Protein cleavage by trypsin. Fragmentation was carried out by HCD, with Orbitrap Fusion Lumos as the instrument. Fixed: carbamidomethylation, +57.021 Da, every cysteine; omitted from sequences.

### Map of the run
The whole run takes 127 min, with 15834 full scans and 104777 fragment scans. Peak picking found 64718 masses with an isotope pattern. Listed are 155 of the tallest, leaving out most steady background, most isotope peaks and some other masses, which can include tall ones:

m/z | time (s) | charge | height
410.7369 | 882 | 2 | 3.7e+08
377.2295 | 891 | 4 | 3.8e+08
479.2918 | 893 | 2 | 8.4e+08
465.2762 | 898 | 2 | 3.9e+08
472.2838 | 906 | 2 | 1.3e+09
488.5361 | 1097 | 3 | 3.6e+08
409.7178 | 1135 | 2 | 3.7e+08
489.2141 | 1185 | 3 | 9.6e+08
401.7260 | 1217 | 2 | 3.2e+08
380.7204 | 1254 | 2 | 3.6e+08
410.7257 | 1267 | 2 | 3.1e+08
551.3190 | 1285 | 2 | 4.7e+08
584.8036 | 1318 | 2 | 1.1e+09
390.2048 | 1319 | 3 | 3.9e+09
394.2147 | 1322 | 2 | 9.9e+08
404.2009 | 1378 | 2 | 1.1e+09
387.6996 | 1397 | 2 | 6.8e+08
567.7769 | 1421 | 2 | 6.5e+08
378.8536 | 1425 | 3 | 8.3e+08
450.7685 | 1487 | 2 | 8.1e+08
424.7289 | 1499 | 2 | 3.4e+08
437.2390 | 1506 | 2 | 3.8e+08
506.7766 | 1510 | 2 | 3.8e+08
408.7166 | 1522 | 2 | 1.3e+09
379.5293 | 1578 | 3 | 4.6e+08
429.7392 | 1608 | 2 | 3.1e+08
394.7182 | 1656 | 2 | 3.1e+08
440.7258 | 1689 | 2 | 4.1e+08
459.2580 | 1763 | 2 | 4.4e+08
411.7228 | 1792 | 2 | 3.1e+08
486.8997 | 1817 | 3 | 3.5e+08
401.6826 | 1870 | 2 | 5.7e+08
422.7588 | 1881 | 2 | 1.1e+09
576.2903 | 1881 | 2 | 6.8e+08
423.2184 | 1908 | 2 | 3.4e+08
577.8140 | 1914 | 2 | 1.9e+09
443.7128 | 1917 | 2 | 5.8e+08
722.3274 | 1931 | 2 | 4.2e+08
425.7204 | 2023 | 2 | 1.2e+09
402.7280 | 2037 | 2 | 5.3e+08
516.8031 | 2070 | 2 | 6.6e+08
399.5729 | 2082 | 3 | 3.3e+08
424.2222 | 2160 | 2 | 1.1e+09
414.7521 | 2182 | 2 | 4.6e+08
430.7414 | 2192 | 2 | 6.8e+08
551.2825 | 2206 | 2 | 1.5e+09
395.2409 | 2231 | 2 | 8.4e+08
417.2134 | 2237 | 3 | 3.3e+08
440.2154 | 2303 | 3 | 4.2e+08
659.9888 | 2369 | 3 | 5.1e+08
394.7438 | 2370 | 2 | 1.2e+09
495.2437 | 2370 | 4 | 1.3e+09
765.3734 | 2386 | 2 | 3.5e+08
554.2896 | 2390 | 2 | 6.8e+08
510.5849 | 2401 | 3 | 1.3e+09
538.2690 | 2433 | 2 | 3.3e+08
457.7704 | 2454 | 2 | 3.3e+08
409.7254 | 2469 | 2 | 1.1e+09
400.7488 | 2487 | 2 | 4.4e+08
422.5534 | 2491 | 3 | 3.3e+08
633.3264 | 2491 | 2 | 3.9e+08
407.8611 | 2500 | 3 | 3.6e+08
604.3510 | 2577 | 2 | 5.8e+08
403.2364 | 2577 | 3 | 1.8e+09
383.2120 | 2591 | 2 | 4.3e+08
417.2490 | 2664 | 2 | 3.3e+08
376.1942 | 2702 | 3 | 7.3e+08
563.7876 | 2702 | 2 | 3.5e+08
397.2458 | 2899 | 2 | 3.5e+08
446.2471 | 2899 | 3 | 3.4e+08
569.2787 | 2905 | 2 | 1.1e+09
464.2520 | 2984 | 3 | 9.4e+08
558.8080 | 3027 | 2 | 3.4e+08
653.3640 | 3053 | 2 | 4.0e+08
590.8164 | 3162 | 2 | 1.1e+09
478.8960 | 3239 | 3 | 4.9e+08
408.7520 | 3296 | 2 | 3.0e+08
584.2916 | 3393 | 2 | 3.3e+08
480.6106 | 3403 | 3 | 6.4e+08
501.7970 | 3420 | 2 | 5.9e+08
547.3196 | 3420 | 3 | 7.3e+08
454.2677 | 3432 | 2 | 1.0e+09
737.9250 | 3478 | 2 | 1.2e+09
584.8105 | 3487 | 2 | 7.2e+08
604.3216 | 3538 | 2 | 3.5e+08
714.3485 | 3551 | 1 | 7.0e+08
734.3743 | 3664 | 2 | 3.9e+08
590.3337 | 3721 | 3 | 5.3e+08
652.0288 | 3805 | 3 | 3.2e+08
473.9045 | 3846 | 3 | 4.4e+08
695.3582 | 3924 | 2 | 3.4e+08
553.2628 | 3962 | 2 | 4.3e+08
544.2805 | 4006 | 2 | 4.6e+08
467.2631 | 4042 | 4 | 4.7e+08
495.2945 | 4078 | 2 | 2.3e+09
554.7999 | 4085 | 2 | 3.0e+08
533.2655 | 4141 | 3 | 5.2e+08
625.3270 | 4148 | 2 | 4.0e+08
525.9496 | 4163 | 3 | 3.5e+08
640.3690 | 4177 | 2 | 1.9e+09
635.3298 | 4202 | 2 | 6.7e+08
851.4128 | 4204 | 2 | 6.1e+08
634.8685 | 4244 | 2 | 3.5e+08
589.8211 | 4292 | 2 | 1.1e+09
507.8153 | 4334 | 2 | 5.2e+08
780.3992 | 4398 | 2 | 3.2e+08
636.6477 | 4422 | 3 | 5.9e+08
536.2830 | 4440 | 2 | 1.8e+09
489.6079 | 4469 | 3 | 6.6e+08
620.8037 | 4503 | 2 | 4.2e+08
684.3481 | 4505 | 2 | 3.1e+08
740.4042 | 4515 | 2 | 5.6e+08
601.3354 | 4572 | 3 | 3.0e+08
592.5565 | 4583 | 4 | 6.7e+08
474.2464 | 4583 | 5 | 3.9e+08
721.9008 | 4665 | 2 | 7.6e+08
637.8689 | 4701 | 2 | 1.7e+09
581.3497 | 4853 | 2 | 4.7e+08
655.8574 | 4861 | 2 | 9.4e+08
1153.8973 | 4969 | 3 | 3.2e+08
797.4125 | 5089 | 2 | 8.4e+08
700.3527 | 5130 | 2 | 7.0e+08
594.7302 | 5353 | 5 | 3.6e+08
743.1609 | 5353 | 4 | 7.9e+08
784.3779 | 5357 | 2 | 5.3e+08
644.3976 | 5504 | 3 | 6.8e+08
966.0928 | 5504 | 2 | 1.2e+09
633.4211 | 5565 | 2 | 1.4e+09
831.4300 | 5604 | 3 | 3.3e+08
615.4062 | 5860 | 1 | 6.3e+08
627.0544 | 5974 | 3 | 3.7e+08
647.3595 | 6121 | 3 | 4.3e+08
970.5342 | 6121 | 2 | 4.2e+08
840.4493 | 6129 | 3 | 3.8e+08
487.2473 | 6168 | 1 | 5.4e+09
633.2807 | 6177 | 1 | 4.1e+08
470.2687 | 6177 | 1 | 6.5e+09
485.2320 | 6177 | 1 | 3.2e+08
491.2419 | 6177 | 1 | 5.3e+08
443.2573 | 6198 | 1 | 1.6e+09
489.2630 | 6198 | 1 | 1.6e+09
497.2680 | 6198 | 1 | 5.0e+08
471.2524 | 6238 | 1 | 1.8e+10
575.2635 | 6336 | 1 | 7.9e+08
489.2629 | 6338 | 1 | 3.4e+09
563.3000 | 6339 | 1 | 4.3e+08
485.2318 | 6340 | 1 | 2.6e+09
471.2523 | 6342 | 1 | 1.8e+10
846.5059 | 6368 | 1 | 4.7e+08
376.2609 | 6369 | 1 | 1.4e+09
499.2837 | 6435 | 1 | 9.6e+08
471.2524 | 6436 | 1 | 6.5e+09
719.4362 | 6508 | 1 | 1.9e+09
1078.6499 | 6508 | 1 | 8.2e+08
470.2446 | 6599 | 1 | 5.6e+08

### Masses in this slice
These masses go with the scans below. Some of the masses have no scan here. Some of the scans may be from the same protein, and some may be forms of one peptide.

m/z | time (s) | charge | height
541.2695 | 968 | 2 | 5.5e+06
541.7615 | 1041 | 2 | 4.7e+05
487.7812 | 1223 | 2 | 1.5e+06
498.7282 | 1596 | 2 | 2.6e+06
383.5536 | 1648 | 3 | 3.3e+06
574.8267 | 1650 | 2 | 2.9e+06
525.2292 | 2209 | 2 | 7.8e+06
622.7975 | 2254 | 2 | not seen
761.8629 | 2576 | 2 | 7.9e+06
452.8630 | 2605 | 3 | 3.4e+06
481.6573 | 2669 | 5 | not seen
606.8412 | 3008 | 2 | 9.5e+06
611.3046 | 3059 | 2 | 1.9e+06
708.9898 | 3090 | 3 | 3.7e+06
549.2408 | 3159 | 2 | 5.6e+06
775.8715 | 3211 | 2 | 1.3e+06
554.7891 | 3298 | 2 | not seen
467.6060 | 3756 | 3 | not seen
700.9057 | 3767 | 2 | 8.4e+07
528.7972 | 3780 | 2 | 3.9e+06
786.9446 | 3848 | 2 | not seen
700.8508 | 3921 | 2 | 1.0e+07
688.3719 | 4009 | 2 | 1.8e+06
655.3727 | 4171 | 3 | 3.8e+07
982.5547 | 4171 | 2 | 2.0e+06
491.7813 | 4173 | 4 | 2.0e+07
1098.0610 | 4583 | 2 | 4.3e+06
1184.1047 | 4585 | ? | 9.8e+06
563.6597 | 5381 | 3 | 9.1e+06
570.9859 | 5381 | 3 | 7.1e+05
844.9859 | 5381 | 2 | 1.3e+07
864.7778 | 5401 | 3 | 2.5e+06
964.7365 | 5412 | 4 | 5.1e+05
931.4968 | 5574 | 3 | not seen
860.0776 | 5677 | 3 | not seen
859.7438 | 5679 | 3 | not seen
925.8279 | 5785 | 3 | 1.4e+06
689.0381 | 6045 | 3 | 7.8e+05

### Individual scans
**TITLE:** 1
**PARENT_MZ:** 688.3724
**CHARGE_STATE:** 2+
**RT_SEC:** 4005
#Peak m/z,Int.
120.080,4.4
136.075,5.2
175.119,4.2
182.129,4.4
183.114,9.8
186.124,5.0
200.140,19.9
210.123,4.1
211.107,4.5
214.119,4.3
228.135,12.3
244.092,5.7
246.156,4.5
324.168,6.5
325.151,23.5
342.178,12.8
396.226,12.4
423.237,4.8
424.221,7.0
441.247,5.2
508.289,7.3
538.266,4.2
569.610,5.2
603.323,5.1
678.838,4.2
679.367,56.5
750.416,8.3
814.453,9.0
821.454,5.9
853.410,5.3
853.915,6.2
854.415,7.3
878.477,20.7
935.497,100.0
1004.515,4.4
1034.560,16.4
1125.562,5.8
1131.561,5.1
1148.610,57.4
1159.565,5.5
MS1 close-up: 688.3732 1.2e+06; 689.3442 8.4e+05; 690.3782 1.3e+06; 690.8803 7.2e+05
Peaks accounted for: 175.119 y(1) +R, 246.156 y(2) +A, 508.289 y(4) +YV, 750.416 y(6) +LE, 821.454 y(7) +A, 878.477 y(8) +G, 935.497 y(9) +G, 1034.560 y(10) +V, 1148.610 y(11) +N, 228.135 b(2) +QV, 342.178 b(3) +N, 441.247 b(4) +V, 210.123 b(2)-H2O, 211.107 b(2)-NH3, 324.168 b(3)-H2O, 325.151 b(3)-NH3, 423.237 b(4)-H2O, 424.221 b(4)-NH3, 538.266 b(6)-NH3, 200.140 a(2), 679.367 precursor-H2O 2+, 186.124 VN-CO internal, 214.119 VN internal, 136.075 imm(Y)
Peptide candidates:
#1 QVNVGGALEYVAR (0.99)

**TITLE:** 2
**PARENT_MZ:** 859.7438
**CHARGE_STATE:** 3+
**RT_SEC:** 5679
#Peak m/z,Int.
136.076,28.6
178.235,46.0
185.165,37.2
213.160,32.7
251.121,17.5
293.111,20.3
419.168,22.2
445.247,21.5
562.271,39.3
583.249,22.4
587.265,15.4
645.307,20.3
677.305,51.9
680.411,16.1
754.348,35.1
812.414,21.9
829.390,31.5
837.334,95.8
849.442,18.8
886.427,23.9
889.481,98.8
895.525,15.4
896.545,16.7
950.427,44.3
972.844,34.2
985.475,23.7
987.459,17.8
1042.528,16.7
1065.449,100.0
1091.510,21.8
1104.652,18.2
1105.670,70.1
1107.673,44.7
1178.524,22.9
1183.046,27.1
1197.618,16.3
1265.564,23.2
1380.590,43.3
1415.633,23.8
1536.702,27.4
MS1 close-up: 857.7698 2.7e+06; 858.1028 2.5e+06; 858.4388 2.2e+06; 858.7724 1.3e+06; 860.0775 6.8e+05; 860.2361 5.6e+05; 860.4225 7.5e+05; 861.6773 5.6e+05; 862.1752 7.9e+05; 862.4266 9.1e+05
Peaks accounted for: 562.271 y(5), 677.305 y(6) +D, 837.334 y(7) +C, 419.168 y(7) 2+, 950.427 y(8) +L, 1065.449 y(9) +D, 1178.524 y(10) +L, 1265.564 y(11) +S, 1380.590 y(12) +D, 1536.702 y(14) +GV, 1183.046 y(21) 2+, 213.160 b(2) +IV, 1197.618 b(11), 185.165 a(2), 583.249 PSPDW internal, 645.307 PDWFV internal
Peptide candidates:
#1 IVPSPDWFVGVDSLDLCDGGSWR (0.90)

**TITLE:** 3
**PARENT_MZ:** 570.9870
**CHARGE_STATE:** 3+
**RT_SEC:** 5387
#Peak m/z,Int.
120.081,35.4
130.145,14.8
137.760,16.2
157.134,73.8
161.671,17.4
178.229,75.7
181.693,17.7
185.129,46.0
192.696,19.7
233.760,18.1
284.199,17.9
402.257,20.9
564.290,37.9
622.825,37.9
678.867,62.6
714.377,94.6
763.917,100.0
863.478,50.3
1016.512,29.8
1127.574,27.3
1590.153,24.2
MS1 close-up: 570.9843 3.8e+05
Peaks accounted for: 1016.512 y(10), 678.867 y(14) 2+, 714.377 y(15) 2+ +A, 763.917 y(16) 2+ +V, 185.129 b(2) +AL, 284.199 b(3) +V, 157.134 a(2)
Peptide candidates:
#1 ALVALGAVDTALYAVGGK + a sodium ion in place of a proton (+21.982 Da) (site open) (0.40)

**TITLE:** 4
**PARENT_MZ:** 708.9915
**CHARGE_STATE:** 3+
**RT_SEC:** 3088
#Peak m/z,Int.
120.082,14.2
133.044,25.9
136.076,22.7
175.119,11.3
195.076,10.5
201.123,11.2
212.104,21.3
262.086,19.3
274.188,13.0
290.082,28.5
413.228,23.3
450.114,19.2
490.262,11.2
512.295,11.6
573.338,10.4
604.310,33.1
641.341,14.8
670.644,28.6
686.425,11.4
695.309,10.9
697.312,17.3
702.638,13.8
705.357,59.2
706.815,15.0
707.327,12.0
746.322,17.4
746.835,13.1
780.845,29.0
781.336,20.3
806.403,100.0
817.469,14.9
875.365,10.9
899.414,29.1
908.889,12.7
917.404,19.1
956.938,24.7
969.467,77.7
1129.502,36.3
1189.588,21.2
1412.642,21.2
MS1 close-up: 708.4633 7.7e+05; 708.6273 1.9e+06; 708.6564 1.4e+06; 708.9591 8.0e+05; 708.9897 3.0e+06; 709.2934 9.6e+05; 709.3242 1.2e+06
Peaks accounted for: 175.119 y(1) +R, 274.188 y(2) +V, 490.262 y(4) +SE, 604.310 y(5) +N, 705.357 y(6) +T, 806.403 y(7) +T, 969.467 y(8) +Y, 1129.502 y(9) +C, 1412.642 y(11) +PW, 706.815 y(11) 2+, 899.414 y(15) 2+, 956.938 y(16) 2+ +N(deam), 670.644 y(17) 3+ +P, 212.104 b(2) +NP, 195.076 b(2)-NH3, 695.309 b(7)-NH3, 702.638 precursor-H2O 3+, 133.044 imm(C(cam)), 136.076 imm(Y)
Peptide candidates:
#1 NPN(deam)GEKAPWCYTTNSEVR isolated at M+1 (0.90)

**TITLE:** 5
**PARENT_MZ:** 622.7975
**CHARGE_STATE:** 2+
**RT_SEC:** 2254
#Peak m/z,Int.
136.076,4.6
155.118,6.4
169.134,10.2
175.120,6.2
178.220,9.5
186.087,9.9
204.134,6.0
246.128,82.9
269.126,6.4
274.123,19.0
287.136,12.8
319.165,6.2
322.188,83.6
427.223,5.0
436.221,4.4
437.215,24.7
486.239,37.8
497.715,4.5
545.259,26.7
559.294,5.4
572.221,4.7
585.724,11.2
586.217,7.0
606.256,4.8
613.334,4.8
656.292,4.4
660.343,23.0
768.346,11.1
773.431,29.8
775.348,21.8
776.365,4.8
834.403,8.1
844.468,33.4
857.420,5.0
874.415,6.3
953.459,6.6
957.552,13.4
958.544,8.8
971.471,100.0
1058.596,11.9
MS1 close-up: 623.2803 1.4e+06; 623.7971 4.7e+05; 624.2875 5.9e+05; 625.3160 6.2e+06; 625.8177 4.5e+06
Peaks accounted for: 204.134 y(2) +GK, 319.165 y(3) +N(deam), 545.259 y(5) +PE, 775.348 y(7) +TE, 874.415 y(8) +V, 971.471 y(9) +P, 486.239 y(9) 2+, 274.123 b(2) +CL, 656.292 y(6)-H2O, 953.459 y(9)-H2O, 246.128 a(2)
Peptide candidates:
#1 CLPVTEPEN(deam)GK (0.98)

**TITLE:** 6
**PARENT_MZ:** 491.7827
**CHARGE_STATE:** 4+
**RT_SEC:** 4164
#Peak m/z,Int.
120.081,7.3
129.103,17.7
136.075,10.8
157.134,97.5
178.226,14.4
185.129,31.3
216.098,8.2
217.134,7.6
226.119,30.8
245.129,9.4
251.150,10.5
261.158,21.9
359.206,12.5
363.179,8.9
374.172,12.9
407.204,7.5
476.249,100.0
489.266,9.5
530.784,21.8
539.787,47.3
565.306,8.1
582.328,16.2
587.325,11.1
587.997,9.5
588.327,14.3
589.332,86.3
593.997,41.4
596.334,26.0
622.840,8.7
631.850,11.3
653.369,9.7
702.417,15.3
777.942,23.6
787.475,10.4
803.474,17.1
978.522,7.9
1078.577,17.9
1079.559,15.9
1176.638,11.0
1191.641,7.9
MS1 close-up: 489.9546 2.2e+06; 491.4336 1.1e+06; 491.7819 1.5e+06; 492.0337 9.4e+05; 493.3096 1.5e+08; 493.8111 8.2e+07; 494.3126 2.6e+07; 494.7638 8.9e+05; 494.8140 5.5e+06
Peaks accounted for: 261.158 y(2) +NK, 476.249 y(4) +SQ, 589.332 y(5) +L, 702.417 y(6) +L, 803.474 y(7) +T, 1079.559 y(9) +FE, 1176.638 y(10) +P, 777.942 y(13) 2+ +HLK, 593.997 y(15) 3+ +PQ, 185.129 b(2) +AL, 631.850 b(11) 2+, 129.103 y(1)-H2O, 622.840 b(11)-H2O 2+, 157.134 a(2), 216.098 SQ internal, 217.134 PF-CO internal, 226.119 PQ internal, 245.129 PF internal, 251.150 HL internal, 363.179 PQH internal, 374.172 PFE internal, 120.081 imm(F)
Peptide candidates:
#1 ALPQHLKPFETLLSQNK (0.99)

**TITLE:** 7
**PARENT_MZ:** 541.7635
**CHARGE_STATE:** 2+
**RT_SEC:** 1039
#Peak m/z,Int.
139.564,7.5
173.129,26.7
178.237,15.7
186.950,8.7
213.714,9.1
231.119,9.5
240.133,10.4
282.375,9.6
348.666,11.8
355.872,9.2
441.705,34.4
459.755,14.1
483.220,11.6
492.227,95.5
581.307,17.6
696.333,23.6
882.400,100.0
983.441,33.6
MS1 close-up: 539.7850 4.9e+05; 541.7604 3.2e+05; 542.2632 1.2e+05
Peaks accounted for: 581.307 y(4), 696.333 y(5) +N(deam), 348.666 y(5) 2+, 882.400 y(7) +GE, 441.705 y(7) 2+, 983.441 y(8) +T, 492.227 y(8) 2+, 483.220 y(8)-H2O 2+, 240.133 b(3)-H2O, 173.129 a(2)
Peptide candidates:
#1 VTGEN(deam)DKYR (0.95)

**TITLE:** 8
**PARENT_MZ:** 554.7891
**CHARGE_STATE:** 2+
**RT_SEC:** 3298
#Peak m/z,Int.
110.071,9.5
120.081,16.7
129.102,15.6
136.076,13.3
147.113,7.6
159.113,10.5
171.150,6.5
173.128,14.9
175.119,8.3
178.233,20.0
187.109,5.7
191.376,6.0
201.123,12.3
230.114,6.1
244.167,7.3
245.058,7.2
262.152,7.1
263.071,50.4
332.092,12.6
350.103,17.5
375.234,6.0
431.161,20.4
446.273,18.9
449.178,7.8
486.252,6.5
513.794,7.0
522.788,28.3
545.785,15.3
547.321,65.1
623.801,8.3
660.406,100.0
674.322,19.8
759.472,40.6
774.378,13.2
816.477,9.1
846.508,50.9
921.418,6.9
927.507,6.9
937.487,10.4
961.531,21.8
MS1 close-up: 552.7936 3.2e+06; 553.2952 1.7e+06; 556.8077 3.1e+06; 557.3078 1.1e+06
Peaks accounted for: 175.119 y(1) +R, 262.152 y(2) +S, 375.234 y(3) +L, 446.273 y(4) +A, 547.321 y(5) +T, 660.406 y(6) +I, 759.472 y(7) +V, 846.508 y(8) +S, 961.531 y(9) +D, 263.071 b(2) +M(ox)D, 350.103 b(3) +S, 449.178 b(4) +V, 245.058 b(2)-H2O, 332.092 b(3)-H2O, 431.161 b(4)-H2O, 522.788 precursor-CH4SO 2+, 545.785 precursor-H2O 2+, 159.113 SV-CO internal, 173.128 LS-CO internal, 187.109 SV internal, 201.123 LS internal
Peptide candidates:
#1 M(ox)DSVITALSR (0.99)

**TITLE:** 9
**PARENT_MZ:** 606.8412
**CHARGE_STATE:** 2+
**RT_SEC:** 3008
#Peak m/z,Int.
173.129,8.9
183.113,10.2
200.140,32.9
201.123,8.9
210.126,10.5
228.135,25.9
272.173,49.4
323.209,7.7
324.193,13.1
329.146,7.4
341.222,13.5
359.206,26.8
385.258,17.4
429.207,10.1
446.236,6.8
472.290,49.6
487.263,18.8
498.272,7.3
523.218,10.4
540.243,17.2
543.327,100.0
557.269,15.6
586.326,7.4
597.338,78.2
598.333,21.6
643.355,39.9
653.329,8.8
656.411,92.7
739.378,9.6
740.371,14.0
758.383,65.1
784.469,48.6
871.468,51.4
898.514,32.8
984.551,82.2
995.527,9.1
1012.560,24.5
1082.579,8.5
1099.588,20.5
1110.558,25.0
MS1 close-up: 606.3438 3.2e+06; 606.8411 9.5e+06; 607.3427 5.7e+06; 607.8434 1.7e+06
Peaks accounted for: 272.173 y(2) +PR, 385.258 y(3) +L, 472.290 y(4) +S, 543.327 y(5) +A, 656.411 y(6) +L, 784.469 y(7) +Q, 898.514 y(8) +N, 1012.560 y(9) +N, 1099.588 y(10) +S, 201.123 b(2) +LS, 429.207 b(4) +NN, 557.269 b(5) +Q, 995.527 y(9)-NH3, 498.272 y(9)-NH3 2+, 183.113 b(2)-H2O, 540.243 b(5)-NH3, 653.329 b(6)-NH3, 173.129 a(2), 598.333 precursor-NH3 2+
Peptide candidates:
#1 LSNNQLASLPR (0.99)

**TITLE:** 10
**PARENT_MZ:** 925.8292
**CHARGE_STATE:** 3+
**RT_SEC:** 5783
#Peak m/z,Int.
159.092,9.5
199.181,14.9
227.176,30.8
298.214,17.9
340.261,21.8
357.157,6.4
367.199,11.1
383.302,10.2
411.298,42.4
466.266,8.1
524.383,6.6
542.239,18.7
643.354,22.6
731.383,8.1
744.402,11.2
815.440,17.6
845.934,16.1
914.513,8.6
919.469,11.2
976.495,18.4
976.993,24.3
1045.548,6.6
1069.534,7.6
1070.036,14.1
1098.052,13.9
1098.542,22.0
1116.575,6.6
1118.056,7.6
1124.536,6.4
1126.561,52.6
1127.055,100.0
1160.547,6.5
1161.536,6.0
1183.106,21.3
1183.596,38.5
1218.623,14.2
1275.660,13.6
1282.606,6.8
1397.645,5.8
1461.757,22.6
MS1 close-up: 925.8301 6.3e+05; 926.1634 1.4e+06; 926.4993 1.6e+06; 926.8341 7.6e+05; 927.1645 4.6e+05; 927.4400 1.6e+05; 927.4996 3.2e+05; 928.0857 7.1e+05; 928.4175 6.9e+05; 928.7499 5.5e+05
Peaks accounted for: 643.354 y(5), 744.402 y(6) +T, 815.440 y(7) +A, 914.513 y(8) +V, 1045.548 y(9) +M, 1116.575 y(10) +A, 1461.757 y(13) +PFT, 731.383 y(13) 2+, 845.934 y(16) 2+ +GTA, 919.469 y(17) 2+ +F, 976.495 y(18) 2+ +N, 1069.534 y(19) 2+ +W, 1098.052 y(20) 2+ +G, 1126.561 y(21) 2+ +G, 1183.106 y(22) 2+ +I, 1218.623 y(23) 2+ +A, 227.176 b(2) +IL, 340.261 b(3) +L, 411.298 b(4) +A, 524.383 b(5) +I, 199.181 a(2), 383.302 a(4), 298.214 LLA internal, 159.092 imm(W), 976.993 y(18) 2+ iso1, 1070.036 y(19) 2+ iso1, 1127.055 y(21) 2+ iso1
Peptide candidates:
#1 ILLAIGGWNFGTAPFTAMVATPENRK (0.99)

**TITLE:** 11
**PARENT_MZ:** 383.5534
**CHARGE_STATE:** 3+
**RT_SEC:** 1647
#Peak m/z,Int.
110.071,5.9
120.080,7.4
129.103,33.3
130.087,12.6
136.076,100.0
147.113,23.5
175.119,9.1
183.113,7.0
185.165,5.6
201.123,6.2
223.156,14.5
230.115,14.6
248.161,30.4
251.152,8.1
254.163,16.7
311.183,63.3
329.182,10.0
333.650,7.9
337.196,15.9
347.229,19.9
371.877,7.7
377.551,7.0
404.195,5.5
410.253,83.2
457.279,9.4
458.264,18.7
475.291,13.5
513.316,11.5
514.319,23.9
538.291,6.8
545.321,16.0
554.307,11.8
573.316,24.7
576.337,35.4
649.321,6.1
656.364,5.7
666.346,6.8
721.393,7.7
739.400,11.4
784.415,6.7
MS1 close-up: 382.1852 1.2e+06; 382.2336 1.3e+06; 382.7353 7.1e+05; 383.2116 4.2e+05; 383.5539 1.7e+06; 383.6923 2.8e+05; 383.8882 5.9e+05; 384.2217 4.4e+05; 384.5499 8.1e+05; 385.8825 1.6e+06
Peaks accounted for: 147.113 y(1) +K, 248.161 y(2) +T, 347.229 y(3) +V, 475.291 y(4) +Q, 576.337 y(5) +T, 739.400 y(6) +Y, 254.163 b(2) +RP, 311.183 b(3) +G, 410.253 b(4) +V, 573.316 b(5) +Y, 129.103 y(1)-H2O, 130.087 y(1)-NH3, 457.279 y(4)-H2O, 458.264 y(4)-NH3, 721.393 y(6)-H2O, 784.415 b(7)-H2O, 545.321 a(5), 377.551 precursor-H2O 3+, 183.113 VT-H2O internal, 201.123 VT internal, 230.115 TQ internal, 329.182 TQV internal, 136.076 imm(Y)
Peptide candidates:
#1 RPGVYTQVTK (0.99)

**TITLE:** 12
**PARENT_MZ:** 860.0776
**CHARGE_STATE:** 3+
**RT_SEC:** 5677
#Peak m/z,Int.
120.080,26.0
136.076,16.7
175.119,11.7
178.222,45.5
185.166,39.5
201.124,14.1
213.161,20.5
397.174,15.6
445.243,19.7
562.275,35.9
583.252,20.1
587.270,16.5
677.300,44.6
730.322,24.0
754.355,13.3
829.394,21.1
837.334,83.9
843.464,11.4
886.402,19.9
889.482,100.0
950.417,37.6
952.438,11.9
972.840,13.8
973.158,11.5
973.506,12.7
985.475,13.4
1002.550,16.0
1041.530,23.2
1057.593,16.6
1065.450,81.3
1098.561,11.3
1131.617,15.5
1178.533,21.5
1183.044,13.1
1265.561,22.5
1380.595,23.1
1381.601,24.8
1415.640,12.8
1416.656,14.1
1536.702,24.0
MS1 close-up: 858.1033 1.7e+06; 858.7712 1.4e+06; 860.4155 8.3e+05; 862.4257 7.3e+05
Peaks accounted for: 175.119 y(1) +R, 562.275 y(5), 677.300 y(6) +D, 837.334 y(7) +C, 950.417 y(8) +L, 1065.450 y(9) +D, 1178.533 y(10) +L, 1265.561 y(11) +S, 1380.595 y(12) +D, 1536.702 y(14) +GV, 1183.044 y(21) 2+, 213.161 b(2) +IV, 1041.530 b(9), 1098.561 b(10) +G, 185.166 a(2), 201.124 SL internal, 397.174 PSPD internal, 583.252 PSPDW internal, 730.322 PSPDWF internal, 120.080 imm(F), 1381.601 y(12) iso1
Peptide candidates:
#1 IVPSPDWFVGVDSLDLCDGGSWR isolated at M+1 (0.99)

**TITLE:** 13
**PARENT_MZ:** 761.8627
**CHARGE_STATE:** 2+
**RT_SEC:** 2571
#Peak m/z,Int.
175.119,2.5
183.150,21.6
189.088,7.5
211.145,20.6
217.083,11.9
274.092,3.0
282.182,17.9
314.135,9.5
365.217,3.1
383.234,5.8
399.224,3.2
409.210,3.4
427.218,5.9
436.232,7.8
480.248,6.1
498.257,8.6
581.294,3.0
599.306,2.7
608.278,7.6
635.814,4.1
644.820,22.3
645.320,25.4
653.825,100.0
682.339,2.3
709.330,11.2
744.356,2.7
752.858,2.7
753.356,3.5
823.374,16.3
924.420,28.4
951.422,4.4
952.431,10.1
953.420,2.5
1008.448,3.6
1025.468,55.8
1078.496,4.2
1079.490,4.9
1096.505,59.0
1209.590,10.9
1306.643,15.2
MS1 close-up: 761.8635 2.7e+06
Peaks accounted for: 175.119 y(1) +R, 436.232 y(3) +FN, 608.278 y(5) +GD, 709.330 y(6) +T, 823.374 y(7) +N, 924.420 y(8) +T, 1025.468 y(9) +T, 1096.505 y(10) +A, 1209.590 y(11) +L, 1306.643 y(12) +P, 653.825 y(12) 2+, 217.083 b(2) +SE, 314.135 b(3) +P, 427.218 b(4) +L, 498.257 b(5) +A, 599.306 b(6) +T, 1008.448 y(9)-NH3, 1078.496 y(10)-H2O, 644.820 y(12)-H2O 2+, 409.210 b(4)-H2O, 480.248 b(5)-H2O, 581.294 b(6)-H2O, 682.339 b(7)-H2O, 189.088 a(2), 399.224 a(4), 752.858 precursor-H2O 2+, 753.356 precursor-NH3 2+, 183.150 PL-CO internal, 211.145 PL internal, 282.182 PLA internal, 645.320 y(12)-H2O 2+ iso1, 1079.490 y(10)-H2O iso1
Peptide candidates:
#1 SEPLATTNTGDFNR (0.99)

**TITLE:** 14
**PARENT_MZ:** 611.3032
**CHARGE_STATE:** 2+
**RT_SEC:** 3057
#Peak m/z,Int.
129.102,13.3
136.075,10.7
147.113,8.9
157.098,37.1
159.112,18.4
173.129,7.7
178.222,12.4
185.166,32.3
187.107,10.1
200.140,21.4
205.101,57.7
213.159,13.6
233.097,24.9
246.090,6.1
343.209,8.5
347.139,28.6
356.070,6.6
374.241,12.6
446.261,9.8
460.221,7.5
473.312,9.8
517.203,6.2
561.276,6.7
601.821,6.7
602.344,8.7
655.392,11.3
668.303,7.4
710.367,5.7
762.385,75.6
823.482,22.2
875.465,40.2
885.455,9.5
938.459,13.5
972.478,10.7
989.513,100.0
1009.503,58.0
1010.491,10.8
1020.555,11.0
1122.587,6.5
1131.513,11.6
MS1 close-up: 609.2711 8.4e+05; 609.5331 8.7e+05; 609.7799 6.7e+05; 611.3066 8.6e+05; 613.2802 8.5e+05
Peaks accounted for: 147.113 y(1) +K, 374.241 y(4) +GAV, 473.312 y(5) +V, 602.344 y(6) +E, 762.385 y(7) +C, 875.465 y(8) +I, 989.513 y(9) +N, 233.097 b(2) +TM, 347.139 b(3) +N, 460.221 b(4) +I, 129.102 y(1)-H2O, 972.478 y(9)-NH3, 205.101 a(2), 157.098 VG internal, 246.090 MN internal
Peptide candidates:
#1 TMNICEVGAVK (0.99)

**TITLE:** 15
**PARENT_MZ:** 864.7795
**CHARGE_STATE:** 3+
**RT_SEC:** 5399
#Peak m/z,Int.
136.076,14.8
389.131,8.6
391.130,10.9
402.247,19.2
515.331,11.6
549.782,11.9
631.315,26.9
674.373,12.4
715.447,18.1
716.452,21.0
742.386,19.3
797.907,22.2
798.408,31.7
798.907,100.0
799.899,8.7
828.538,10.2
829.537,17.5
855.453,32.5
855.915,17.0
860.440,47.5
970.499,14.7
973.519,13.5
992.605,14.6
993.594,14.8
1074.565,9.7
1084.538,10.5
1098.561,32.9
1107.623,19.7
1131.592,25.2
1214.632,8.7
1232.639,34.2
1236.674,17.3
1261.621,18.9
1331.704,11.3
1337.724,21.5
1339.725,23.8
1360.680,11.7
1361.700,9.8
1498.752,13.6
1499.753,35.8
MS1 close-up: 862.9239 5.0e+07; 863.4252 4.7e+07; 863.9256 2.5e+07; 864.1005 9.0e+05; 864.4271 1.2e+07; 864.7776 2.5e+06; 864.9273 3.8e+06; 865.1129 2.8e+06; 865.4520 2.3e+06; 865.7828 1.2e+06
Peaks accounted for: 674.373 y(6), 860.440 y(8) +GE, 973.519 y(9) +I, 1074.565 y(10) +T, 1131.592 y(11) +G, 1232.639 y(12) +T, 1331.704 y(13) +V, 742.386 b(7), 970.499 b(9) +ID, 1098.561 b(10) +Q, 549.782 b(10) 2+, 1261.621 b(11) +Y, 631.315 b(11) 2+, 1360.680 b(12) +V, 1214.632 y(12)-H2O, 136.076 imm(Y)
Peptide candidates:
#1 RAEISNAIDQYVTGTIGEGEDLIK (0.90)

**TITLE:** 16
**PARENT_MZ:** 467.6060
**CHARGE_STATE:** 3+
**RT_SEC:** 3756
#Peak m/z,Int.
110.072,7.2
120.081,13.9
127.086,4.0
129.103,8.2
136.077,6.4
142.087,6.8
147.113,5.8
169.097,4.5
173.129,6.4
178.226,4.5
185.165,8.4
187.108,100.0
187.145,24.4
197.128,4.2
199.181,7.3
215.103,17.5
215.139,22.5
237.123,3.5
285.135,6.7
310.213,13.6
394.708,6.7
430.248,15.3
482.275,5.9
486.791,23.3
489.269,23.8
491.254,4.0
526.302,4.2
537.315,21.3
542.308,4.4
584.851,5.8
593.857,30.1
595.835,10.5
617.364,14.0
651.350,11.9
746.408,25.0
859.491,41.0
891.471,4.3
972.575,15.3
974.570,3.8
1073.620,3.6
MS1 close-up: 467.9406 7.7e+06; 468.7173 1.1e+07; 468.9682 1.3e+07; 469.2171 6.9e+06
Peaks accounted for: 147.113 y(1) +K, 489.269 y(5), 617.364 y(6) +K, 746.408 y(7) +E, 859.491 y(8) +I, 430.248 y(8) 2+, 972.575 y(9) +I, 486.791 y(9) 2+, 1073.620 y(10) +T, 537.315 y(10) 2+, 593.857 y(11) 2+ +L, 215.103 b(2) +DV, 129.103 y(1)-H2O, 584.851 y(11)-H2O 2+, 187.108 a(2), 187.145 LT-CO internal, 197.128 LT-H2O internal, 215.139 LT internal
Peptide candidates:
#1 DVLTIIEKPTGSK (0.99)

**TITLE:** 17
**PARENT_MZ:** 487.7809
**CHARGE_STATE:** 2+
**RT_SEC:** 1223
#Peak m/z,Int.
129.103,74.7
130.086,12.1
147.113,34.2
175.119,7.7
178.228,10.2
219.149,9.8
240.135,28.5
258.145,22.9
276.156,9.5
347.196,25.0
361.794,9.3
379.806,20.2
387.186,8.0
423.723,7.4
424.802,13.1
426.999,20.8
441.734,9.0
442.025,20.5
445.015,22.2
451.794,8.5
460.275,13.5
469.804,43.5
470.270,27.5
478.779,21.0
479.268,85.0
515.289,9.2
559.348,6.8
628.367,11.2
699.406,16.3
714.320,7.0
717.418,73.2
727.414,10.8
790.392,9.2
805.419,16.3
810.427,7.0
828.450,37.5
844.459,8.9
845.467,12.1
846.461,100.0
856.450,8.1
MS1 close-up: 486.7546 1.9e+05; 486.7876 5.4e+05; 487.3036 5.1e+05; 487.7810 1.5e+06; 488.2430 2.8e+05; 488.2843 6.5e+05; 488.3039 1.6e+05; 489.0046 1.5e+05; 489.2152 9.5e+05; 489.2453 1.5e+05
Peaks accounted for: 147.113 y(1) +K, 276.156 y(2) +E, 347.196 y(3) +A, 460.275 y(4) +I, 559.348 y(5) +V, 717.418 y(7) +GT, 846.461 y(8) +E, 258.145 b(2) +KE, 515.289 b(5) +GTV, 628.367 b(6) +I, 699.406 b(7) +A, 828.450 b(8) +E, 129.103 y(1)-H2O, 130.086 y(1)-NH3, 240.135 b(2)-H2O, 478.779 precursor-H2O 2+, 479.268 precursor-NH3 2+, 387.186 EGTV internal
Peptide candidates:
#1 KEGTVIAEK (0.99)

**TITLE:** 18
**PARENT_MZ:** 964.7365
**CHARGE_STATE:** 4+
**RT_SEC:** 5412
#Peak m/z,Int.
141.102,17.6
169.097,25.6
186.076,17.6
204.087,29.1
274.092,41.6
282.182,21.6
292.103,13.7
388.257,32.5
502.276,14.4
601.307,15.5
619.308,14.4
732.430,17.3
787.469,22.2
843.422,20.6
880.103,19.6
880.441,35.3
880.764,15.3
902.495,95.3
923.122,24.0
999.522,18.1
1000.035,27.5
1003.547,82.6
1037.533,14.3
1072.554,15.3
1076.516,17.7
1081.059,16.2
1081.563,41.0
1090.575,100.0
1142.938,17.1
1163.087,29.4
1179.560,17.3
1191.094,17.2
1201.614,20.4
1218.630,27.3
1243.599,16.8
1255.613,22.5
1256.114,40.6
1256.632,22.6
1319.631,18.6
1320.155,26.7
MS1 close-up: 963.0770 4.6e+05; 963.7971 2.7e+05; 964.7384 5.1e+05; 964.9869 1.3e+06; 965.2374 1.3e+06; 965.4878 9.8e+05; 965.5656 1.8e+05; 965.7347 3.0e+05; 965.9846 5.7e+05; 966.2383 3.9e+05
Peaks accounted for: 388.257 y(3) +QLK, 787.469 y(7), 902.495 y(8) +N(deam), 1003.547 y(9) +T, 502.276 y(9) 2+, 1090.575 y(10) +S, 1218.630 y(11) +Q, 169.097 b(2) +AP, 282.182 b(3) +I, 619.308 b(6) +SSY, 999.522 b(17) 2+, 1081.059 b(18) 2+ +Y, 1191.094 b(20) 2+ +YG, 1255.613 b(21) 2+ +E, 1319.631 b(22) 2+ +Q, 880.103 b(22) 3+, 1072.554 y(10)-H2O, 1201.614 y(11)-NH3, 141.102 a(2), 880.441 b(22) 3+ iso1, 1081.563 b(18) 2+ iso1, 1256.114 b(21) 2+ iso1
Peptide candidates:
#1 APISSYIFLCFPHIHTIYYGEQQSTN(deam)GQTIQLK (0.90)

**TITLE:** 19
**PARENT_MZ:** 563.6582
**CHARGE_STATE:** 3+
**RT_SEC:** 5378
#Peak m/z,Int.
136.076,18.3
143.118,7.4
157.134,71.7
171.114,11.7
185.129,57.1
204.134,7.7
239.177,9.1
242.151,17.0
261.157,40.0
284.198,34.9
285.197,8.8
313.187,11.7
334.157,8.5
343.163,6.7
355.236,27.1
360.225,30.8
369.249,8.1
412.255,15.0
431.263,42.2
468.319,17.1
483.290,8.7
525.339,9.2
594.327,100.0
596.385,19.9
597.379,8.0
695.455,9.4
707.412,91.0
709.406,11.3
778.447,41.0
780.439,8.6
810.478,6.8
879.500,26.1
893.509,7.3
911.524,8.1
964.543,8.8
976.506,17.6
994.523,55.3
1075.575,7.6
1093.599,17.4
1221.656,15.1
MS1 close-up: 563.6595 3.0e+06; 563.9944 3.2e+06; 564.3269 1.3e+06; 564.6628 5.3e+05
Peaks accounted for: 204.134 y(2) +GK, 261.157 y(3) +G, 360.225 y(4) +V, 431.263 y(5) +A, 594.327 y(6) +Y, 707.412 y(7) +L, 778.447 y(8) +A, 879.500 y(9) +T, 994.523 y(10) +D, 1093.599 y(11) +V, 1221.656 y(13) +GA, 185.129 b(2) +AL, 284.198 b(3) +V, 355.236 b(4) +A, 468.319 b(5) +L, 525.339 b(6) +G, 596.385 b(7) +A, 695.455 b(8) +V, 810.478 b(9) +D, 911.524 b(10) +T, 976.506 y(10)-H2O, 1075.575 y(11)-H2O, 893.509 b(10)-H2O, 964.543 b(11)-H2O, 157.134 a(2), 143.118 VA-CO internal, 171.114 VA internal, 242.151 ALG internal, 313.187 ALGA internal, 343.163 GAVD internal, 136.076 imm(Y)
Peptide candidates:
#1 ALVALGAVDTALYAVGGK (0.99)

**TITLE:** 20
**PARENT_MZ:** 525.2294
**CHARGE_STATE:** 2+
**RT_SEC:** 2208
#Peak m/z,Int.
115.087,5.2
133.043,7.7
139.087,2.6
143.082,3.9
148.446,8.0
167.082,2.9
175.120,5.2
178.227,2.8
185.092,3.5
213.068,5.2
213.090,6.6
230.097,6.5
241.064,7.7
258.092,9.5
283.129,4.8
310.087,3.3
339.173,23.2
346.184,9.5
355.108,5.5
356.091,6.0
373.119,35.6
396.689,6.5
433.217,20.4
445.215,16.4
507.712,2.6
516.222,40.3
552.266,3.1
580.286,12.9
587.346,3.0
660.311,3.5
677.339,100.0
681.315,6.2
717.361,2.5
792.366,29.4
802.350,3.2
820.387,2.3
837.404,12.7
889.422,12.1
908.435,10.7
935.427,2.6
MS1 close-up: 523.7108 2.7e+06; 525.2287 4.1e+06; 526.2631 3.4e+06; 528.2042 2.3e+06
Peaks accounted for: 175.120 y(1) +R, 346.184 y(3) +GN, 433.217 y(4) +S, 580.286 y(5) +F, 677.339 y(6) +P, 339.173 y(6) 2+, 792.366 y(7) +D, 396.689 y(7) 2+, 889.422 y(8) +P, 445.215 y(8) 2+, 258.092 b(2) +CP, 373.119 b(3) +D, 660.311 y(6)-NH3, 355.108 b(3)-H2O, 133.043 a(1), 230.097 a(2), 516.222 precursor-H2O 2+, 185.092 PD-CO internal, 213.090 PD internal
Peptide candidates:
#1 CPDPFSGNR (0.99)

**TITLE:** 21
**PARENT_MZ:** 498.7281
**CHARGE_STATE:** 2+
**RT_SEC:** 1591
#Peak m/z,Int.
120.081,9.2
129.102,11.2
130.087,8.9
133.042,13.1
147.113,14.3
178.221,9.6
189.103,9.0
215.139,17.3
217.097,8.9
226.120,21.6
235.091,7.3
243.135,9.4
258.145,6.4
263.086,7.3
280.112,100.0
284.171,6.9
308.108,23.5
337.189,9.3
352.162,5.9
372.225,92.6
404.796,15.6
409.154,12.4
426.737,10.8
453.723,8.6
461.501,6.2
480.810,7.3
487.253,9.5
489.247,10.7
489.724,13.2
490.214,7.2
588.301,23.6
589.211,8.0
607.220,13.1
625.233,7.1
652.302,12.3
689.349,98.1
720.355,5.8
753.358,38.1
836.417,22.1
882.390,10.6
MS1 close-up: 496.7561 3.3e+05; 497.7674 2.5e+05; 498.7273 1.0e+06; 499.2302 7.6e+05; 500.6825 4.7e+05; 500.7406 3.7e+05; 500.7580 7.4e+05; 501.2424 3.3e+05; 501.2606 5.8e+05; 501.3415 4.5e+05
Peaks accounted for: 147.113 y(1) +K, 372.225 y(3) +PQ, 487.253 y(4) +D, 588.301 y(5) +T, 689.349 y(6) +T, 836.417 y(7) +F, 308.108 b(2) +CF, 409.154 b(3) +T, 625.233 b(5) +TD, 129.102 y(1)-H2O, 130.087 y(1)-NH3, 258.145 y(2)-NH3, 607.220 b(5)-H2O, 133.042 a(1), 280.112 a(2), 489.724 precursor-H2O 2+, 490.214 precursor-NH3 2+, 226.120 PQ internal, 120.081 imm(F)
Peptide candidates:
#1 CFTTDPQK (0.99)

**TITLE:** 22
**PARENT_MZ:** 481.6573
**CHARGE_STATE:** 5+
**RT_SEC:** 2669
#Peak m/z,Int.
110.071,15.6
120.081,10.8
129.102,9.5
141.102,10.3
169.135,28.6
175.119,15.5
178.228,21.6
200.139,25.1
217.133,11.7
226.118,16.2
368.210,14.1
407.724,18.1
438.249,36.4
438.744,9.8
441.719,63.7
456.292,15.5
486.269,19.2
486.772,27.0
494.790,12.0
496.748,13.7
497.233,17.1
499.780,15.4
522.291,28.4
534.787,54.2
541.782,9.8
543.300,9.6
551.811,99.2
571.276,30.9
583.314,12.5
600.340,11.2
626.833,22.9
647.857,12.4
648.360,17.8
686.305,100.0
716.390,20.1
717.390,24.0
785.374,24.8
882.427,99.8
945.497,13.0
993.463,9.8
Peaks accounted for: 175.119 y(1) +R, 571.276 y(4) +MQH, 686.305 y(5) +D, 785.374 y(6) +V, 882.427 y(7) +P, 441.719 y(7) 2+, 368.210 b(7) 2+, 494.790 b(9) 2+ +RP, 551.811 b(11) 2+ +GG, 600.340 b(12) 2+ +P, 993.463 y(8)-NH3, 496.748 y(8)-H2O 2+, 497.233 y(8)-NH3 2+, 486.269 b(9)-NH3 2+, 543.300 b(11)-NH3 2+, 200.139 a(2), 226.118 PQ internal, 110.071 imm(H), 486.772 b(9)-NH3 2+ iso1
Peptide candidates:
#1 NLVLHSARPGGPPPQPVDMQHR isolated at M+1 (0.90)

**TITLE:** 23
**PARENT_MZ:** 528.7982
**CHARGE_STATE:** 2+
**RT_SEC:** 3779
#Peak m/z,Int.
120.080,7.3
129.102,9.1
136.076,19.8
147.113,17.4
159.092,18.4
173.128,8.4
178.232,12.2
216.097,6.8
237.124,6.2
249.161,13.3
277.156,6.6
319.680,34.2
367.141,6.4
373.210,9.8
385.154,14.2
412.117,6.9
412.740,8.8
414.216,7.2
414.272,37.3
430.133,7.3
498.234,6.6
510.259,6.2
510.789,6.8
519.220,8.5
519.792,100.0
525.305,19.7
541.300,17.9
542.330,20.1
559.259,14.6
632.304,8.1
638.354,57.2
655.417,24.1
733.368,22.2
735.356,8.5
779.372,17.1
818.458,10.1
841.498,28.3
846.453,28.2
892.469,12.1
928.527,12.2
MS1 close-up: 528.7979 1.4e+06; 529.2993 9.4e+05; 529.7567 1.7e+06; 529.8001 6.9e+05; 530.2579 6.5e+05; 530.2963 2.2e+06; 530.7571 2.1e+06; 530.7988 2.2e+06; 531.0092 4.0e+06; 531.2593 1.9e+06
Peaks accounted for: 147.113 y(1) +K, 414.272 y(4) +GPL, 542.330 y(5) +Q, 655.417 y(6) +L, 841.498 y(7) +W, 928.527 y(8) +S, 216.097 b(2) +QS, 129.102 y(1)-H2O, 525.305 y(5)-NH3, 412.740 y(7)-NH3 2+, 385.154 b(3)-NH3, 498.234 b(4)-NH3, 892.469 b(8)-H2O, 519.792 precursor-H2O 2+, 159.092 imm(W)
Peptide candidates:
#1 QSWLQGPLK (0.99)

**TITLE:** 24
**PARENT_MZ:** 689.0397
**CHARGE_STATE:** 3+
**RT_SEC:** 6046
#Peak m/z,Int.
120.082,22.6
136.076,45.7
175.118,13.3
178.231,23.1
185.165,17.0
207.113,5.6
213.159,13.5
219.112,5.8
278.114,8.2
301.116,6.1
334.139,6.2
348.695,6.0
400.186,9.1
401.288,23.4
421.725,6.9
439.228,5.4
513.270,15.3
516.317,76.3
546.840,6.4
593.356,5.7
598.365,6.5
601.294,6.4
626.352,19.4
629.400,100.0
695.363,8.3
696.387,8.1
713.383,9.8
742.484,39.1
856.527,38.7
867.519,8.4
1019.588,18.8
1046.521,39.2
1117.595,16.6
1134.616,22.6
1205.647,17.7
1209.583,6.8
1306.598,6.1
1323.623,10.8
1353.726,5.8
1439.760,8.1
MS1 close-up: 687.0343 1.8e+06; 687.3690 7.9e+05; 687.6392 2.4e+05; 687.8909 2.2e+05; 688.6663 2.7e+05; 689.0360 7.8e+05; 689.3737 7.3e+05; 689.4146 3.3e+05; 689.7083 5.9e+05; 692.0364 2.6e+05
Peaks accounted for: 175.118 y(1) +R, 401.288 y(3) +LL, 516.317 y(4) +D, 629.400 y(5) +L, 742.484 y(6) +L, 856.527 y(7) +N, 1019.588 y(8) +Y, 1134.616 y(9) +D, 1205.647 y(10) +A, 1439.760 y(12) +SF, 213.159 b(2) +IV, 513.270 b(5) +GDQ, 626.352 b(6) +I, 713.383 b(7) +S, 1046.521 b(10) +FAD, 1209.583 b(11) +Y, 1323.623 b(12) +N, 1117.595 y(9)-NH3, 1306.598 b(12)-NH3, 185.165 a(2), 219.112 FA internal, 278.114 YN internal, 301.116 GDQ internal, 334.139 FAD internal, 400.186 VGDQ internal, 120.082 imm(F), 136.076 imm(Y)
Peptide candidates:
#1 IVGDQISFADYNLLDLLR (0.99)

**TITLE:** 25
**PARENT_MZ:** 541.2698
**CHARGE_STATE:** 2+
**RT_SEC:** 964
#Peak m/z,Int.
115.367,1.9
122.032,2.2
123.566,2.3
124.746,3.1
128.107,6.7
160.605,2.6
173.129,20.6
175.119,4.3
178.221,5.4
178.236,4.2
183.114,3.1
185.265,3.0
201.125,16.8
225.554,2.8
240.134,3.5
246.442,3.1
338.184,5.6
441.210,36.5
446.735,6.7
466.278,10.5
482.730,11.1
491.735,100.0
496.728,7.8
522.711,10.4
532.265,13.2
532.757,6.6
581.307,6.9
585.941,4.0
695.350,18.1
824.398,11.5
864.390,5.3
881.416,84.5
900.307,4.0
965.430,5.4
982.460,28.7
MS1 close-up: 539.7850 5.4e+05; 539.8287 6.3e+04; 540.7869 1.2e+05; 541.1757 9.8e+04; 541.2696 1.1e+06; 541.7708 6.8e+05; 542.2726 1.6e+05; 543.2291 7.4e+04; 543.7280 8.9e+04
Compared with scan 7, the neutral mass is about 0.99 Da lighter. Shared peaks include scan 7's y(4). Shifted by that mass, divided by the ion's charge: that scan's y(5) to 695.350, y(7) to 881.416, y(7) 2+ to 441.210, y(8) to 982.460, y(8) 2+ to 491.735.
Peaks accounted for: 175.119 y(1) +R, 338.184 y(2) +Y, 466.278 y(3) +K, 581.307 y(4) +D, 695.350 y(5) +N, 824.398 y(6) +E, 881.416 y(7) +G, 441.210 y(7) 2+, 982.460 y(8) +T, 491.735 y(8) 2+, 201.125 b(2) +VT, 864.390 y(7)-NH3, 965.430 y(8)-NH3, 482.730 y(8)-H2O 2+, 183.114 b(2)-H2O, 240.134 b(3)-H2O, 173.129 a(2), 532.265 precursor-H2O 2+, 532.757 precursor-NH3 2+
Peptide candidates:
#1 VTGENDKYR (0.99)

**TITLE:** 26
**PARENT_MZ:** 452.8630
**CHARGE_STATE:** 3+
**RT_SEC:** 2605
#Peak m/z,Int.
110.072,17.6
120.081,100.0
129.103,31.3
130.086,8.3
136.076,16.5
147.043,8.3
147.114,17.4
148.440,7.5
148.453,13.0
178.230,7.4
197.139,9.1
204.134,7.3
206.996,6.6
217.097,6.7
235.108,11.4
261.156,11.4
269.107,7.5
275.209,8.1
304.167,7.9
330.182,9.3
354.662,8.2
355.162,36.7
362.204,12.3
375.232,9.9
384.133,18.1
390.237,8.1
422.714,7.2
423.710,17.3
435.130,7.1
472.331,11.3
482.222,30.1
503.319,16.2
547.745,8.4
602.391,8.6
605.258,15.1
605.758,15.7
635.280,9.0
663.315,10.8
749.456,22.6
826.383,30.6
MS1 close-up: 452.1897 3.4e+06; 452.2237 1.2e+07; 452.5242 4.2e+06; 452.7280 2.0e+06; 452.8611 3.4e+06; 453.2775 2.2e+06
Peaks accounted for: 147.114 y(1) +K, 663.315 y(5), 826.383 y(6) +Y, 482.222 y(7) 2+ +H, 547.745 y(8) 2+ +M, 605.258 y(9) 2+ +D, 129.103 y(1)-H2O, 130.086 y(1)-NH3, 235.108 a(2), 269.107 MH internal, 384.133 DMH internal, 110.072 imm(H), 120.081 imm(F), 136.076 imm(Y), 605.758 y(9) 2+ iso1
Peptide candidates:
#1 FDMHYEQQMK (0.99)

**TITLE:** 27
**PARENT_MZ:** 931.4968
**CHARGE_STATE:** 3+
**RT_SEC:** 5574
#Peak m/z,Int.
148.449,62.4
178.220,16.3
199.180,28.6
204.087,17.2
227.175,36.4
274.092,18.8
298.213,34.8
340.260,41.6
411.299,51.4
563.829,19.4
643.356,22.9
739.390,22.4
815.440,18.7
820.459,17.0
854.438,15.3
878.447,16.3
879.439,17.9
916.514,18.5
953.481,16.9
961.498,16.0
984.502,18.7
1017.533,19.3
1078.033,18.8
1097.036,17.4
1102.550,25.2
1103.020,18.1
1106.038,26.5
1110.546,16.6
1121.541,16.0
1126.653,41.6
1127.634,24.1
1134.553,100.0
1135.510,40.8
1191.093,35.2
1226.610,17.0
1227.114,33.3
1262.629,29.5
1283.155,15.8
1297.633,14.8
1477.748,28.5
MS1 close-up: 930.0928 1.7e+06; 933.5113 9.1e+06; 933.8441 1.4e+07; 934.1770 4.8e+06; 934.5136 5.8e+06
Peaks accounted for: 643.356 y(5), 815.440 y(7) +AT, 1477.748 y(13), 739.390 y(13) 2+, 984.502 y(18) 2+, 1106.038 y(20) 2+ +GW, 1134.553 y(21) 2+ +G, 1191.093 y(22) 2+ +I, 1226.610 y(23) 2+ +A, 1283.155 y(24) 2+ +L, 227.175 b(2) +IL, 340.260 b(3) +L, 411.299 b(4) +A, 1097.036 y(20)-H2O 2+, 1102.550 y(21)-CH4SO 2+, 199.180 a(2), 298.213 LLA internal, 1227.114 y(23) 2+ iso1
Peptide candidates:
#1 ILLAIGGWNFGTAPFTAM(ox)VATPENRK isolated at M+1 (0.90)

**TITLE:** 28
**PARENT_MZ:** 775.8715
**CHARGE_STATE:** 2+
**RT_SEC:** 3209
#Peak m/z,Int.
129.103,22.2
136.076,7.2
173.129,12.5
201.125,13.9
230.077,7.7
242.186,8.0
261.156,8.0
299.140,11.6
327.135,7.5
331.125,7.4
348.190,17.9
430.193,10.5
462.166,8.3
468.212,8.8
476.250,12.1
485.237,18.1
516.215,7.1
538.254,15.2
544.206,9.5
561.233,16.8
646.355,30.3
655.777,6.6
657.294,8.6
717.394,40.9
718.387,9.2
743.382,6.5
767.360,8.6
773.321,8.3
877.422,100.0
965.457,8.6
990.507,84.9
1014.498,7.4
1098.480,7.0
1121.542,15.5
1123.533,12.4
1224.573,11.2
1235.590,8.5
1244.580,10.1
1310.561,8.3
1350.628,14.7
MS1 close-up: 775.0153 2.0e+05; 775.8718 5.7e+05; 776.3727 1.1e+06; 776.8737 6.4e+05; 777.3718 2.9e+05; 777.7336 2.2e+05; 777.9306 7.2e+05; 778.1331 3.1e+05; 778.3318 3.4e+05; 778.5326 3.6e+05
Peaks accounted for: 261.156 y(3) +GGK, 348.190 y(4) +S, 476.250 y(5) +Q, 646.355 y(7) +GL, 717.394 y(8) +A, 877.422 y(9) +C, 990.507 y(10) +L, 1121.542 y(11) +M, 1235.590 y(12) +N, 1350.628 y(13) +D, 201.125 b(2) +VT, 430.193 b(4) +DN, 561.233 b(5) +M, 129.103 y(1)-H2O, 544.206 b(5)-NH3, 657.294 b(6)-NH3, 173.129 a(2), 767.360 precursor-NH3 2+, 230.077 DN internal, 331.125 TDN internal, 462.166 TDNM internal
Peptide candidates:
#1 VTDNMLCAGLQSGGK (0.99)

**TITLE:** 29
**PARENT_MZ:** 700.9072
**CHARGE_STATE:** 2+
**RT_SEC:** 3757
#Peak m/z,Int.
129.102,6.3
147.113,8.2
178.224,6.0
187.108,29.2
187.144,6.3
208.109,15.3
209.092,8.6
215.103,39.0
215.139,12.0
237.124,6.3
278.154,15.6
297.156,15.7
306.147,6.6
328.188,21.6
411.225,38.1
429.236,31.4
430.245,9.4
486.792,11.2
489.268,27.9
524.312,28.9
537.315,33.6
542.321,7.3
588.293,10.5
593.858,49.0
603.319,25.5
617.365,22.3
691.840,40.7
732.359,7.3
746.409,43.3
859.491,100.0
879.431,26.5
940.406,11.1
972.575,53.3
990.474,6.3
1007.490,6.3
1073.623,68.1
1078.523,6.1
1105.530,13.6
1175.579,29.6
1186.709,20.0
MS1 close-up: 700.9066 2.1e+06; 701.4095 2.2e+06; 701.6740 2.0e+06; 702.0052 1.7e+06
The same neutral mass as scan 16, in a different charge state and at about the same time. The peaks in common include scan 16's y(7), y(8), y(8) 2+, y(9), y(9) 2+, y(10), y(10) 2+ and y(11) 2+.
Peaks accounted for: 147.113 y(1) +K, 489.268 y(5), 617.365 y(6) +K, 746.409 y(7) +E, 859.491 y(8) +I, 430.245 y(8) 2+, 972.575 y(9) +I, 486.792 y(9) 2+, 1073.623 y(10) +T, 537.315 y(10) 2+, 1186.709 y(11) +L, 593.858 y(11) 2+, 215.103 b(2) +DV, 328.188 b(3) +L, 429.236 b(4) +T, 542.321 b(5) +I, 129.102 y(1)-H2O, 411.225 b(4)-H2O, 524.312 b(5)-H2O, 187.108 a(2), 187.144 LT-CO internal, 215.139 LT internal
Peptide candidates:
#1 DVLTIIEKPTGSK (0.99)

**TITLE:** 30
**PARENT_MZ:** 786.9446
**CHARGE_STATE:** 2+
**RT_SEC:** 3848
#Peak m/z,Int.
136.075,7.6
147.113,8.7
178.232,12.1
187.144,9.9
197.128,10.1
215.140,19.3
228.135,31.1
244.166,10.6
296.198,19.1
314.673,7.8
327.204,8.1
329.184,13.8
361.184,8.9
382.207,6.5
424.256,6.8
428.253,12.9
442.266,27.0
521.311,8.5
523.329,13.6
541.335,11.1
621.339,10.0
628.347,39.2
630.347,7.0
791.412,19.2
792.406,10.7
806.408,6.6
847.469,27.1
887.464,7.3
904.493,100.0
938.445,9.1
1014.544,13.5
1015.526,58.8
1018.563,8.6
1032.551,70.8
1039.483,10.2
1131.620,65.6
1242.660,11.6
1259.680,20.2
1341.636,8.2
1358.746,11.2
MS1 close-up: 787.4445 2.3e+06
Peaks accounted for: 147.113 y(1) +K, 521.311 y(4) +NFI, 847.469 y(7) +PTQ, 904.493 y(8) +G, 1032.551 y(9) +Q, 1131.620 y(10) +V, 1259.680 y(11) +Q, 630.347 y(11) 2+, 1358.746 y(12) +V, 215.140 b(2) +IT, 442.266 b(4) +VQ, 541.335 b(5) +V, 887.464 y(8)-NH3, 1014.544 y(9)-H2O, 1015.526 y(9)-NH3, 1242.660 y(11)-NH3, 621.339 y(11)-H2O 2+, 197.128 b(2)-H2O, 296.198 b(3)-H2O, 424.256 b(4)-H2O, 523.329 b(5)-H2O, 187.144 a(2), 228.135 VQ internal, 327.204 VQV internal, 329.184 TVQ internal, 382.207 VQGP internal, 428.253 TVQV internal
Peptide candidates:
#1 ITVQVQGPTQNFIK (0.99)

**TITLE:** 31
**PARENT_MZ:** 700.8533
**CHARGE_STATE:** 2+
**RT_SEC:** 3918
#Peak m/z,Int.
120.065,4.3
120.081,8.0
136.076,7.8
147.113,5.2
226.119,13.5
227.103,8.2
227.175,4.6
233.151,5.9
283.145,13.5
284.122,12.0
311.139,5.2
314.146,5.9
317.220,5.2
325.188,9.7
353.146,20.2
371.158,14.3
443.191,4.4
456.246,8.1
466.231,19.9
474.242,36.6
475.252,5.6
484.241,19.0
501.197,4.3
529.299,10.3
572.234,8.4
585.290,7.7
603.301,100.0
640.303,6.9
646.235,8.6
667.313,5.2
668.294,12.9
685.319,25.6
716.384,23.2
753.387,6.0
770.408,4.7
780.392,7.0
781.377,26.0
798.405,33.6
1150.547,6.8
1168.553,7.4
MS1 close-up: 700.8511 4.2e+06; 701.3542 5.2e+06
Peaks accounted for: 120.065 y(1) +T, 233.151 y(2) +I, 603.301 y(6), 716.384 y(7) +L, 314.146 b(3) +ANQ, 443.191 b(4) +E, 572.234 b(5) +E, 685.319 b(6) +L, 798.405 b(7) +L, 1168.553 b(11), 585.290 y(6)-H2O, 667.313 b(6)-H2O, 668.294 b(6)-NH3, 780.392 b(7)-H2O, 781.377 b(7)-NH3, 1150.547 b(11)-H2O, 770.408 a(7), 227.103 PE internal, 227.175 LL internal, 371.158 PEGS internal, 484.241 PEGSI internal, 501.197 NQEE internal
Peptide candidates:
#1 ANQEELLPEGSIT (0.99)

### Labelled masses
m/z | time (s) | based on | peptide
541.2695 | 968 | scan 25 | VTGENDKYR
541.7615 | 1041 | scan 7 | VTGEN(deam)DKYR
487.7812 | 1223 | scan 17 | KEGTVIAEK
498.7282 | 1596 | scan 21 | CFTTDPQK
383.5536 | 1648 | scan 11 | RPGVYTQVTK
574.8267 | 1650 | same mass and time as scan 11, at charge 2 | RPGVYTQVTK
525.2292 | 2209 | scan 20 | CPDPFSGNR
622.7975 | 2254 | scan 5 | CLPVTEPEN(deam)GK
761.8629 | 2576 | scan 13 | SEPLATTNTGDFNR
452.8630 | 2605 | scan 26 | FDMHYEQQMK
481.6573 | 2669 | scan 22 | NLVLHSARPGGPPPQPVDMQHR isolated at M+1
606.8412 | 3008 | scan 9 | LSNNQLASLPR
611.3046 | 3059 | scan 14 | TMNICEVGAVK
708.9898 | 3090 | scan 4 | NPN(deam)GEKAPWCYTTNSEVR isolated at M+1
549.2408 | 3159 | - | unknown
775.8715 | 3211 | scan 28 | VTDNMLCAGLQSGGK
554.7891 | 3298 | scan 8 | M(ox)DSVITALSR
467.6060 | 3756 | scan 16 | DVLTIIEKPTGSK
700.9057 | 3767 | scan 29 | DVLTIIEKPTGSK
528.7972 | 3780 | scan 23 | QSWLQGPLK
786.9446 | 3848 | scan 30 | ITVQVQGPTQNFIK
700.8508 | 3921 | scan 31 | ANQEELLPEGSIT
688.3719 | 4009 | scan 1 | QVNVGGALEYVAR
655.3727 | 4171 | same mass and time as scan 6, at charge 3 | ALPQHLKPFETLLSQNK
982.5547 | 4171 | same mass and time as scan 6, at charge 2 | ALPQHLKPFETLLSQNK
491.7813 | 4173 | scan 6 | ALPQHLKPFETLLSQNK
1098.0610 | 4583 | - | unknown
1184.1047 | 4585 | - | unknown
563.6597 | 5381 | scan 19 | ALVALGAVDTALYAVGGK
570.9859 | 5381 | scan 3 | ALVALGAVDTALYAVGGK plus a sodium ion in place of a proton (+21.982 Da), site not determined (only a guess)
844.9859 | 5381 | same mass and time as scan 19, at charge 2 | ALVALGAVDTALYAVGGK
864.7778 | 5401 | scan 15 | RAEISNAIDQYVTGTIGEGEDLIK
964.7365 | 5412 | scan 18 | APISSYIFLCFPHIHTIYYGEQQSTN(deam)GQTIQLK
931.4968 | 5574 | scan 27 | ILLAIGGWNFGTAPFTAM(ox)VATPENRK isolated at M+1
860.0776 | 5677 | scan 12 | IVPSPDWFVGVDSLDLCDGGSWR isolated at M+1
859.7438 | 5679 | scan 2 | IVPSPDWFVGVDSLDLCDGGSWR
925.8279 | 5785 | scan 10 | ILLAIGGWNFGTAPFTAMVATPENRK
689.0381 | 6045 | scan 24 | IVGDQISFADYNLLDLLR